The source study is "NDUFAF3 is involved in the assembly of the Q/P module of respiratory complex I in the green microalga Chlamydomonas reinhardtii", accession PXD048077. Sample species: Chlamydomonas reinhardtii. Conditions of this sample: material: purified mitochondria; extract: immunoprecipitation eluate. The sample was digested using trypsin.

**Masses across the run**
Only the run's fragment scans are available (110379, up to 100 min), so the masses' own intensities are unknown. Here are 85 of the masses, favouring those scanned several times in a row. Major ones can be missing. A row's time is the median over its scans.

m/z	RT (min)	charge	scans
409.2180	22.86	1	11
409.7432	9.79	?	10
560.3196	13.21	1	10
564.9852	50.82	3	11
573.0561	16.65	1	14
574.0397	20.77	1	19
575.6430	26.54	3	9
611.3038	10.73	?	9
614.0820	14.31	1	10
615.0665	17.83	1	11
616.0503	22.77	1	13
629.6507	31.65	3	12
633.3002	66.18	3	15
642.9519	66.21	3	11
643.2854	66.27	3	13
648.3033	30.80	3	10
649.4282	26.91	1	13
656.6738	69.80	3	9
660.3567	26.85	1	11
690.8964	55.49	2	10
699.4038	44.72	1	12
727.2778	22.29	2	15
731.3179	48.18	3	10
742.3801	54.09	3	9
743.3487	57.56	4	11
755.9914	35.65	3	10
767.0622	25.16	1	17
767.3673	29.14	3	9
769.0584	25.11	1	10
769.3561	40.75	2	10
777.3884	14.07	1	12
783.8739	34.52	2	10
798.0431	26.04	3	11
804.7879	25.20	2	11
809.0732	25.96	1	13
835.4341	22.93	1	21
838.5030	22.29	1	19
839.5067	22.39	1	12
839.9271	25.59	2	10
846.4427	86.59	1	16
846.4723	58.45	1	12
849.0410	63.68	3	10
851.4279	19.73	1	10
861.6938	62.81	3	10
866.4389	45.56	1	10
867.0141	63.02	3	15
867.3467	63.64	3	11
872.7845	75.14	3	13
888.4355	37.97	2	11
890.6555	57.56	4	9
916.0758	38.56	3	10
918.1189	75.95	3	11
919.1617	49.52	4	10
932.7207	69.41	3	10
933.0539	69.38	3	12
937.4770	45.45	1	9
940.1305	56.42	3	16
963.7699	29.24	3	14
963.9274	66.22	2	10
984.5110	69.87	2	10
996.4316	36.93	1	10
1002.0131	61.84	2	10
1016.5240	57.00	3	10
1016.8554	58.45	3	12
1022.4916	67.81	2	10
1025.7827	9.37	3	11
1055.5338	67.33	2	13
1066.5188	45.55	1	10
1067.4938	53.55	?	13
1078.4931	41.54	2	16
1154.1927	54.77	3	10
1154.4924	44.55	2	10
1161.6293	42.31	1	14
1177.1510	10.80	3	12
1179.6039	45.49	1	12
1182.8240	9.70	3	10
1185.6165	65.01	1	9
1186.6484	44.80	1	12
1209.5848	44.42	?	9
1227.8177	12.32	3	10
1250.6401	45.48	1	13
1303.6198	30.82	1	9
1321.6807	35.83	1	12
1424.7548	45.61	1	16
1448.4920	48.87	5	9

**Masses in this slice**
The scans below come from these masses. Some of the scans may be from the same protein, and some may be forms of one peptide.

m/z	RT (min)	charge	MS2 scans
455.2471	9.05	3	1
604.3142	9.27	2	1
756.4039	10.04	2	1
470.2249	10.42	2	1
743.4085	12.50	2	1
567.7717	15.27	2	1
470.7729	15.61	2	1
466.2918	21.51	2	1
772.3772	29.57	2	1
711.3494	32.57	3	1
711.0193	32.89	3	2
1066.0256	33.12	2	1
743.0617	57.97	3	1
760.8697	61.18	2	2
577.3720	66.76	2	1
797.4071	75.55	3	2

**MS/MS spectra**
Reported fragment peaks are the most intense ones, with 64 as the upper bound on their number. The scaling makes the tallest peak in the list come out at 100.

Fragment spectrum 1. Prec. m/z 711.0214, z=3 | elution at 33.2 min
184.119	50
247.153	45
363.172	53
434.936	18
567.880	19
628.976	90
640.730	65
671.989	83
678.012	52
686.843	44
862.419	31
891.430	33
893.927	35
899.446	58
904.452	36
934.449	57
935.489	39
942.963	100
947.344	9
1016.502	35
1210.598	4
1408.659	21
Best hit: VFSGAFNTPSSTTAREPYAK
Conf.: 0.90
Source protein: Mitochondrial NADH:ubiquinone oxidoreductase 23 kDa subunit (CHLRE_14g617826v5, Q6QAY4)
What each peak is:
ion	m/z
y18+++	628.98
y16-NH3++	862.42
y17++	899.45
y18-NH3++	934.45
y8	935.49
y18++	942.96
y19++	1016.50
y11	1210.60

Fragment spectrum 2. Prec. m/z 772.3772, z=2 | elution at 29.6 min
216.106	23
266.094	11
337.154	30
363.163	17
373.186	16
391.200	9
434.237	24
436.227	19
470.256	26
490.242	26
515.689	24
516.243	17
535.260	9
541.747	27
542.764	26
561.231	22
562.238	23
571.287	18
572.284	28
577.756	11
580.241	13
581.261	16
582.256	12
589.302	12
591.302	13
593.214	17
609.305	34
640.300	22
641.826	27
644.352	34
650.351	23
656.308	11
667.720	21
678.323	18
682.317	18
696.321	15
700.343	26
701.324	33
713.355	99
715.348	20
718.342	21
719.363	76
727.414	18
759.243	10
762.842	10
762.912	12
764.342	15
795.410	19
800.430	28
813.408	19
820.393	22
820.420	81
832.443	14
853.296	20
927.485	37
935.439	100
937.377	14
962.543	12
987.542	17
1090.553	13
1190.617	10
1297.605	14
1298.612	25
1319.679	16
Best hit: VFSGAFN(+0.98)TPSSTTAR
Conf.: 0.85
Source protein: Mitochondrial NADH:ubiquinone oxidoreductase 23 kDa subunit (CHLRE_14g617826v5, Q6QAY4)
What each peak is:
ion	m/z
b4-H2O	373.19
b4	391.20
b6-H2O	591.30
b6	609.31
y13-H2O++	640.30
y7	719.36
y8	820.42
y9	935.44
y13	1297.61
b13	1298.61

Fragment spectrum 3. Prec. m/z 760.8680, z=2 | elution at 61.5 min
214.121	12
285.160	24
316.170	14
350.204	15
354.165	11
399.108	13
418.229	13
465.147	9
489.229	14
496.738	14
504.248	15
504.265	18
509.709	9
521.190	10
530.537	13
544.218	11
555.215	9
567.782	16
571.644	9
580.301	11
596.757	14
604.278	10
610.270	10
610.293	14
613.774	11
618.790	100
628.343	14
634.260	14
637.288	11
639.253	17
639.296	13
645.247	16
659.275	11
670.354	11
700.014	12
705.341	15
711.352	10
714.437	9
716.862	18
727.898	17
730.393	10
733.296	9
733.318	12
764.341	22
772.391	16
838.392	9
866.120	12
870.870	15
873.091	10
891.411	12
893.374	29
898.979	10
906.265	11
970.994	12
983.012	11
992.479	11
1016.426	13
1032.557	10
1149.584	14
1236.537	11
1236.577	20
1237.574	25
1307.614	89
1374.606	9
Best hit: NVAPFVEMEWGNK
Conf.: 0.99
Source protein: D-lactate dehydrogenase (cytochrome) (CHLRE_06g288700v5, A8J2E9)
What each peak is:
ion	m/z
b2	214.12
b3	285.16
y8++	496.74
y4	504.27
int. PFVEM	604.28
y10-NH3++	610.27
y10++	618.79
b6	628.34
y6	764.34
y7	893.37
y10	1236.58
y10 isotope	1237.57
y11	1307.61
b12	1374.61

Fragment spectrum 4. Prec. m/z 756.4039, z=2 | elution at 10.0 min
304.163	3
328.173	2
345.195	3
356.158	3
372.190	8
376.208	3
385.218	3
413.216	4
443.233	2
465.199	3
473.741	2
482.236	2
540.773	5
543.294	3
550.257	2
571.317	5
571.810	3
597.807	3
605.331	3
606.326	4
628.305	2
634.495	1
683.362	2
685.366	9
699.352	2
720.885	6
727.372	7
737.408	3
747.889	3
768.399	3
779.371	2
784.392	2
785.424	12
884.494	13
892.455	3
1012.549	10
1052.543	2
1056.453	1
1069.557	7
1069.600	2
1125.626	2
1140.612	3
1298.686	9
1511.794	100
Best hit: AAASAAGQVGGKRPEAA
Conf.: 0.99
Source protein: AAA+ ATPase domain-containing protein (CHLRE_13g568400v5, A0A2K3CZG9)
What each peak is:
ion	m/z
b5	372.19
b6	443.23
b7-H2O	482.24
y5	543.29
y13-NH3++	597.81
y13++	606.33
b8	628.31
y15++	685.37
y16++	720.89
b9	727.37
parent-NH3++	747.89
y8-NH3	768.40
b10	784.39
y8	785.42
y9	884.49
y10	1012.55
y11-NH3	1052.54
y11	1069.56
b13	1125.63
y12	1140.61
y14	1298.69
parent	1511.79

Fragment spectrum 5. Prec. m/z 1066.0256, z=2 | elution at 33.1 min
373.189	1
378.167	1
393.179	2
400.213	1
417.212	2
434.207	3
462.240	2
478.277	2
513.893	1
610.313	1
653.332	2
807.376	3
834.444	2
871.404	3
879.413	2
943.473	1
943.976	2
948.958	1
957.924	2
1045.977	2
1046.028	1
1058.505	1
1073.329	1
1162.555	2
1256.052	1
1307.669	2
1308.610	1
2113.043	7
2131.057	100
Best hit: VFSGAFNTPSSTTAREPYAK
Conf.: 0.60
Source protein: Mitochondrial NADH:ubiquinone oxidoreductase 23 kDa subunit (CHLRE_14g617826v5, Q6QAY4), if the peptide is right
What each peak is:
ion	m/z
b4-H2O	373.19
b5	462.24
b8-NH3	807.38
y7	834.44
b18-NH3++	948.96
y12	1307.67
parent	2131.06

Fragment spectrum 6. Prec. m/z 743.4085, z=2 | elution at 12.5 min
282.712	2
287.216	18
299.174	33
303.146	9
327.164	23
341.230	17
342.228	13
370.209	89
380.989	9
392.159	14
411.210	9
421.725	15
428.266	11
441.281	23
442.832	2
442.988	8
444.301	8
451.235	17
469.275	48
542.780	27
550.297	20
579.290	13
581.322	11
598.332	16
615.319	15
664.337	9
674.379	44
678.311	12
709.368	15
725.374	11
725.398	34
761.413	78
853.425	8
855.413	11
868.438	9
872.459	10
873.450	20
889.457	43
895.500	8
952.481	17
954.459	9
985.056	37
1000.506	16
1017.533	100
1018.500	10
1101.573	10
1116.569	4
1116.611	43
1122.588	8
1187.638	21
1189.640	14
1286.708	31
Best hit: AQVAVQQSTQQAVK
Conf.: 0.99
Source protein: D-lactate dehydrogenase (cytochrome) (CHLRE_06g288700v5, A8J2E9)
What each peak is:
ion	m/z
b3	299.17
b4	370.21
a5	441.28
b5	469.28
y10-NH3++	550.30
y6	674.38
b7	725.40
y7	761.41
y8-NH3	872.46
y8	889.46
y9-NH3	1000.51
y9	1017.53
y10	1116.61
y11	1187.64
y12	1286.71

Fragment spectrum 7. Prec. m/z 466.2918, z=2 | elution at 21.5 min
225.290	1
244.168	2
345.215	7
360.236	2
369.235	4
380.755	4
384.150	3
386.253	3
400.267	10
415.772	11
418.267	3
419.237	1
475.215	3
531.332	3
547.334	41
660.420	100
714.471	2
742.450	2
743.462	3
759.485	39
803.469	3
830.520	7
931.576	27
Best hit: TAVLFRPK
Conf.: 0.99
Source protein: Serine hydroxymethyltransferase (shmt, Q8W4V3)
What each peak is:
ion	m/z
y2	244.17
y3	400.27
y7++	415.77
y4	547.33
y5	660.42
y6-NH3	742.45
y6	759.49
y7	830.52
parent	931.58

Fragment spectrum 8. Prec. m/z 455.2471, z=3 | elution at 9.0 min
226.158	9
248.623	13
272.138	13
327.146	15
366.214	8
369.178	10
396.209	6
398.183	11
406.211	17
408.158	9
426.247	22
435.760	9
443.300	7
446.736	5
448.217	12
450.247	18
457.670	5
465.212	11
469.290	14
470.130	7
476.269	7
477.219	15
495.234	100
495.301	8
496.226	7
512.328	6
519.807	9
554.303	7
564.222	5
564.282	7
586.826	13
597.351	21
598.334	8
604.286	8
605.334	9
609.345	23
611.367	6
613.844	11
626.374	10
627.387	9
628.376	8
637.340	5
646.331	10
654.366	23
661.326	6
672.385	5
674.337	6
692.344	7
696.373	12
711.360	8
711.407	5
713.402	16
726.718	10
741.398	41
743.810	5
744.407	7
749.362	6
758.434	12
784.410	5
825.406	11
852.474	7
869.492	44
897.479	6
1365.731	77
Best hit: RAQLAGGSKPAGGGH
Conf.: 0.99
Source protein: NADH dehydrogenase [ubiquinone] iron-sulfur protein 5 (CHLRE_12g511200v5, Q6TH88)
What each peak is:
ion	m/z
y4	327.15
y5	398.18
b9-H2O++	426.25
y11++	448.22
b4	469.29
y6	495.23
b6	597.35
a7	626.37
b7-NH3	637.34
b7	654.37
y8-H2O	692.34
b8	741.40
y9-H2O	749.36
b9-NH3	852.47
b9	869.49

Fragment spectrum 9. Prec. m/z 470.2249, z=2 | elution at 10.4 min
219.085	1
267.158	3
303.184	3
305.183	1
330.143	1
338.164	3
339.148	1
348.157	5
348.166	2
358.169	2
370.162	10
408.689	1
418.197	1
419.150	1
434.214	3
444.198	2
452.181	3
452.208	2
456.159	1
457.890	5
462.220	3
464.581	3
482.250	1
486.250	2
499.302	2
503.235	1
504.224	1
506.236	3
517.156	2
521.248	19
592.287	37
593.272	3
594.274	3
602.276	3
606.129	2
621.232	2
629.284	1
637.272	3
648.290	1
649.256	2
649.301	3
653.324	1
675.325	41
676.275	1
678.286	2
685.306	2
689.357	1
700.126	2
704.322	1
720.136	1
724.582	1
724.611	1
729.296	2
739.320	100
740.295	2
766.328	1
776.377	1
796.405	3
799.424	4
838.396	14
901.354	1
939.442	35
Best hit: TVM(+15.99)ASMQR
Conf.: 0.99
Source protein: NADH-ubiquinone oxidoreductase chain 1 (ND1, P11658)
What each peak is:
ion	m/z
b3-H2O	330.14
y6-CH4SO++	338.16
b3	348.16
y6++	370.16
y3	434.21
y4-H2O	503.24
y4-NH3	504.22
b5	506.24
y4	521.25
y5	592.29
b6	637.27
y6-CH4SO	675.33
y6	739.32
y7	838.40
parent	939.44

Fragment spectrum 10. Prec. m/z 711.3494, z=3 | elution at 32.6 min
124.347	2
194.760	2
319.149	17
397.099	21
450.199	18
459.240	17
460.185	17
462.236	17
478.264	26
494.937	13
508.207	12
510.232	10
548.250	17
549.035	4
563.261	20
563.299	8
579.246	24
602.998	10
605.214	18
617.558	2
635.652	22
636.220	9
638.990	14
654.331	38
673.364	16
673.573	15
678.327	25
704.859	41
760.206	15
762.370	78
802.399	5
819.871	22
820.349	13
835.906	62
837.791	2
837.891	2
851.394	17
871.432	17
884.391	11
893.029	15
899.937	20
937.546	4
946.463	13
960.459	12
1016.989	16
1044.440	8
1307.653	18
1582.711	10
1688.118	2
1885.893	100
Best hit: VFSGAFN(+0.98)TPSSTTAREPYAK
Conf.: 0.90
Source protein: Mitochondrial NADH:ubiquinone oxidoreductase 23 kDa subunit (CHLRE_14g617826v5, Q6QAY4)
What each peak is:
ion	m/z
y8-H2O++	459.24
b5	462.24
y4	478.26
y12++	654.33
y19+++	678.33
y13++	704.86
y14++	762.37
y15++	835.91
y16++	871.43
y17++	899.94
y19++	1016.99
y12	1307.65
y18	1885.89

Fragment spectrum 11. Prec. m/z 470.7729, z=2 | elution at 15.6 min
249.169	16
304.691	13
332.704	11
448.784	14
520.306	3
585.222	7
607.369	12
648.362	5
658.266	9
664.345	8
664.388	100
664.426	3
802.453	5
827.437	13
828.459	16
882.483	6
Best hit: IYGPVVHR
Conf.: 0.90
Source protein: Mitochondrial NADH:ubiquinone oxidoreductase 23 kDa subunit (CHLRE_14g617826v5, Q6QAY4)
What each peak is:
ion	m/z
y6++	332.70
y5	607.37
y6	664.39
y7	827.44

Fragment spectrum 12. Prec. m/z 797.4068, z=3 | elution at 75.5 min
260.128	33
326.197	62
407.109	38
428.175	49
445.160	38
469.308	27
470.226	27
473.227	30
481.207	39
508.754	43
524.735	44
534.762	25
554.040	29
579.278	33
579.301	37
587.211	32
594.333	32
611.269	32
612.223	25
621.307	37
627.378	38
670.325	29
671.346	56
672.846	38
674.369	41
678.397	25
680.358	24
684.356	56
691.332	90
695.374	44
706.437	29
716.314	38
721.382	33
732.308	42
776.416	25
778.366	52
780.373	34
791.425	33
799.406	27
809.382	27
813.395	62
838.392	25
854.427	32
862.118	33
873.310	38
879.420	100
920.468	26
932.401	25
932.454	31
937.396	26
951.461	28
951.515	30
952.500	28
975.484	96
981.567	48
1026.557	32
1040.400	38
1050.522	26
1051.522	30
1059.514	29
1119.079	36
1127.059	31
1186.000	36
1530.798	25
Best hit: TELEEQLATAAALVATSAASEGTR
Conf.: 0.60
Source protein: Cilia- and flagella-associated protein 91 (CHLRE_07g330700v5, A0A2K3DJU2), if the peptide is right
What each peak is:
ion	m/z
b4	473.23
y7	691.33
y8	778.37
y9	879.42
y10-H2O	932.45
y17-NH3	1530.80

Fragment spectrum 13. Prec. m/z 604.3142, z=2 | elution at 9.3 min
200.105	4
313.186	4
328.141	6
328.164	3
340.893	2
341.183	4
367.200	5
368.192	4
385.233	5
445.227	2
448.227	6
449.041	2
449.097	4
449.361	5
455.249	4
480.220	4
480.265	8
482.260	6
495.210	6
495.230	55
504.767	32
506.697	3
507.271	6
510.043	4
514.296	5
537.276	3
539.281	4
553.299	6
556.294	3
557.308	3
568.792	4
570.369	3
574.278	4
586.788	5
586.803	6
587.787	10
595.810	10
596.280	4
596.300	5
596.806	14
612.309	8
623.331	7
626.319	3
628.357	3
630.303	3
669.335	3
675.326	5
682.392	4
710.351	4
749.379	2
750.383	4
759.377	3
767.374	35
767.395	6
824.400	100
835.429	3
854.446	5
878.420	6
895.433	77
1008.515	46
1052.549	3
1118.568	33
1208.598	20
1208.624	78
Against scan 8, this peptide measures about 156.11 Da lighter. Shared peaks include scan 8's y6 and y11++. Moved by the same mass: scan 8's b4 to 313.19 (b3 here).
Best hit: AQLAGGSKPAGGGH
Conf.: 0.99
Source protein: NADH dehydrogenase [ubiquinone] iron-sulfur protein 5 (CHLRE_12g511200v5, Q6TH88)
What each peak is:
ion	m/z
b2	200.11
b3	313.19
b4-NH3	367.20
y11++	448.23
b6-H2O	480.27
y6	495.23
y12++	504.77
y13++	568.79
parent-NH3++	595.81
y7	623.33
y8	710.35
y9-H2O	749.38
y9	767.37
y10	824.40
y11-NH3	878.42
y11	895.43
y12	1008.52
b13	1052.55
y13-H2O	1118.57

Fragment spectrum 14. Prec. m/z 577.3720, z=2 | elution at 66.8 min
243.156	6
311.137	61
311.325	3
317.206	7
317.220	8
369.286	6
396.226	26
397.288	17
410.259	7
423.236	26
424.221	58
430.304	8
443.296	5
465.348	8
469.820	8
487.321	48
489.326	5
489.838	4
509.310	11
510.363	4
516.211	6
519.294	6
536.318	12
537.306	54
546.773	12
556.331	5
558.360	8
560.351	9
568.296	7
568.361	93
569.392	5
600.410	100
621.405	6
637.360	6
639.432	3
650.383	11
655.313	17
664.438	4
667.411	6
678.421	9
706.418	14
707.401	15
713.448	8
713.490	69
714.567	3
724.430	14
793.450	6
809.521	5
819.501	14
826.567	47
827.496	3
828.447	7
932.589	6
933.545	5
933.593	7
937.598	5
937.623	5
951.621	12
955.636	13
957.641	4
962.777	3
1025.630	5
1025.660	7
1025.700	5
Best hit: QAQLLLGIIGK
Conf.: 0.99
Source protein: Mitochondrial NADH:ubiquinone oxidoreductase 23 kDa subunit (CHLRE_14g617826v5, Q6QAY4)
What each peak is:
ion	m/z
b3-NH3	311.14
y3	317.22
b4-H2O	423.24
b4-NH3	424.22
y4	430.30
y5	487.32
b5-H2O	536.32
b5-NH3	537.31
parent-H2O++	568.36
y6	600.41
b6-NH3	650.38
b6	667.41
b7-H2O	706.42
b7-NH3	707.40
y7	713.49
b7	724.43
b8-H2O	819.50
y8	826.57
b9-H2O	932.59
b9-NH3	933.59
y9-NH3	937.60
y10	1025.66

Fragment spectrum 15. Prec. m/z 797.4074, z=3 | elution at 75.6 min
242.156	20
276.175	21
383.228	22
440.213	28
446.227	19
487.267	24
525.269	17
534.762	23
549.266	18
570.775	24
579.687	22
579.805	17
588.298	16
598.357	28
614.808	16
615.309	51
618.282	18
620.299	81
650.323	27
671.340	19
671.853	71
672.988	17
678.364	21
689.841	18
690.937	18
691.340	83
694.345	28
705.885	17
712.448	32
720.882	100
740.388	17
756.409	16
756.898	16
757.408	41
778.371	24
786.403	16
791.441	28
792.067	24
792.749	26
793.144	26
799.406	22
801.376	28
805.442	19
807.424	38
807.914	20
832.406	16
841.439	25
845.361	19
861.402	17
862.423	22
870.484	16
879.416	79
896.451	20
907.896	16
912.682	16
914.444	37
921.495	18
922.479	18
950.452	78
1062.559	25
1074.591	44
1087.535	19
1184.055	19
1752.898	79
Best hit: TELEEQLATAAALVATSAASEGTR
Conf.: 0.90
Source protein: Cilia- and flagella-associated protein 91 (CHLRE_07g330700v5, A0A2K3DJU2)
What each peak is:
ion	m/z
y9++	440.21
y11++	525.27
y5	549.27
y6	620.30
y7	691.34
y8	778.37
y9-H2O	861.40
y9	879.42
b8-H2O	896.45
b8	914.44
y10	950.45
b18-H2O	1752.90

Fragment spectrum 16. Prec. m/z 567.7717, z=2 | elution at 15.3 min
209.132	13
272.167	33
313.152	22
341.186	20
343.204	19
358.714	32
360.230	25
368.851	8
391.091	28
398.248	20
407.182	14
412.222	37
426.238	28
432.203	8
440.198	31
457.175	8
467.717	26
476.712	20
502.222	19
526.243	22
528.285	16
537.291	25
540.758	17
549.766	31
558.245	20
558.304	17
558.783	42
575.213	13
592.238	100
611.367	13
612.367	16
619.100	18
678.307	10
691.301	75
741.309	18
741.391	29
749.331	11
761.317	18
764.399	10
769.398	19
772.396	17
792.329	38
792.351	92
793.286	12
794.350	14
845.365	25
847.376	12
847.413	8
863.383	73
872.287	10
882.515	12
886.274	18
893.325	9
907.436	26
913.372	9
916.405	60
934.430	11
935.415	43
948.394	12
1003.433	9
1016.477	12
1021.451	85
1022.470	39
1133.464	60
Best hit: ISAATVC(+57.02)C(+57.02)PR
Conf.: 0.99
Source protein: Flagellar radial spoke protein 6 (RSP6, Q01657)
What each peak is:
ion	m/z
y2	272.17
b4	343.20
b5-H2O	426.24
y3	432.20
y8++	467.72
y9-H2O++	502.22
y4-NH3	575.21
y4	592.24
y5	691.30
y6	792.35
b8-H2O	845.37
b8	863.38
y8-H2O	916.41
y8	934.43
y9-H2O	1003.43
y9	1021.45

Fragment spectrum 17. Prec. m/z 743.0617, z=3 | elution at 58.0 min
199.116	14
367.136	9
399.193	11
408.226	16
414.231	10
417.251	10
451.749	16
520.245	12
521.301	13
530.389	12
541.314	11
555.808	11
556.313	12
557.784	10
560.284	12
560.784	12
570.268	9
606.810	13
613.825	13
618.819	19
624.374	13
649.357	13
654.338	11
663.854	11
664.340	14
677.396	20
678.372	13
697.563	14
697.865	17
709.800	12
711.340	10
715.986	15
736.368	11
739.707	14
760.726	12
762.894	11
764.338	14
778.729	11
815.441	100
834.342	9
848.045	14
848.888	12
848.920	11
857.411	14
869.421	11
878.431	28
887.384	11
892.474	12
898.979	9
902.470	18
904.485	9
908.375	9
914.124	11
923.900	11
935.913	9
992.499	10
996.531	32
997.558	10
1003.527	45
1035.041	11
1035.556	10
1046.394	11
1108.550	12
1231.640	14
Best hit: ASDN(+0.98)GKIPIVIDTSPC(+57.02)LAQVK
Conf.: 0.55
Source protein: D-lactate dehydrogenase (cytochrome) (CHLRE_06g288700v5, A8J2E9), if the peptide is right
What each peak is:
ion	m/z
y7++	408.23
int. N(+0.98)GKI	414.23
y8++	451.75
int. PC(+57.02)LAQ	570.27
b13-H2O++	654.34
b14-H2O++	697.87
y7	815.44
y8	902.47
b10	996.53
y9	1003.53
y19++	1035.04
y11	1231.64

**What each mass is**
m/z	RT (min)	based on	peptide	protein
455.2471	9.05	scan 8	RAQLAGGSKPAGGGH	NADH dehydrogenase [ubiquinone] iron-sulfur protein 5 (Q6TH88)
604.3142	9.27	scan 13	AQLAGGSKPAGGGH	NADH dehydrogenase [ubiquinone] iron-sulfur protein 5 (Q6TH88)
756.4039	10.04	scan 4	AAASAAGQVGGKRPEAA	AAA+ ATPase domain-containing protein (A0A2K3CZG9)
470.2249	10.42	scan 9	TVM(+15.99)ASMQR	ND1
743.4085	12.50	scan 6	AQVAVQQSTQQAVK	D-lactate dehydrogenase (cytochrome) (A8J2E9)
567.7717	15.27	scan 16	ISAATVC(+57.02)C(+57.02)PR	RSP6
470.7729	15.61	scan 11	IYGPVVHR	Mitochondrial NADH:ubiquinone oxidoreductase 23 kDa subunit (Q6QAY4)
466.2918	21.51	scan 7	TAVLFRPK	shmt
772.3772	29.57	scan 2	VFSGAFN(+0.98)TPSSTTAR	Mitochondrial NADH:ubiquinone oxidoreductase 23 kDa subunit (Q6QAY4)
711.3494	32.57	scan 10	VFSGAFN(+0.98)TPSSTTAREPYAK	Mitochondrial NADH:ubiquinone oxidoreductase 23 kDa subunit (Q6QAY4)
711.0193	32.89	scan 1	VFSGAFNTPSSTTAREPYAK	Mitochondrial NADH:ubiquinone oxidoreductase 23 kDa subunit (Q6QAY4)
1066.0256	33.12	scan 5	VFSGAFNTPSSTTAREPYAK (uncertain)	Mitochondrial NADH:ubiquinone oxidoreductase 23 kDa subunit (Q6QAY4), if the peptide is right
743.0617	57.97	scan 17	ASDN(+0.98)GKIPIVIDTSPC(+57.02)LAQVK (uncertain)	D-lactate dehydrogenase (cytochrome) (A8J2E9), if the peptide is right
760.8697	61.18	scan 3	NVAPFVEMEWGNK	D-lactate dehydrogenase (cytochrome) (A8J2E9)
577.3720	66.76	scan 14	QAQLLLGIIGK	Mitochondrial NADH:ubiquinone oxidoreductase 23 kDa subunit (Q6QAY4)
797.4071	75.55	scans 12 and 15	TELEEQLATAAALVATSAASEGTR	Cilia- and flagella-associated protein 91 (A0A2K3DJU2)

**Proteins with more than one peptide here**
- Scans 1, 2, 10, 11 and 14: 4 peptides of Mitochondrial NADH:ubiquinone oxidoreductase 23 kDa subunit (CHLRE_14g617826v5, Q6QAY4). These scans cover residues 2-21, 89-99 and 180-187 of its 219 residues. Scan 5 may belong here too.
- Scans 3 and 6: 2 peptides of D-lactate dehydrogenase (cytochrome) (CHLRE_06g288700v5, A8J2E9). These scans cover residues 55-68 and 613-625 of its 1095 residues. Scan 17 may belong here too.
- Scans 8 and 13: 2 peptides of NADH dehydrogenase [ubiquinone] iron-sulfur protein 5 (CHLRE_12g511200v5, Q6TH88). These scans cover residues 67-81 of its 81 residues.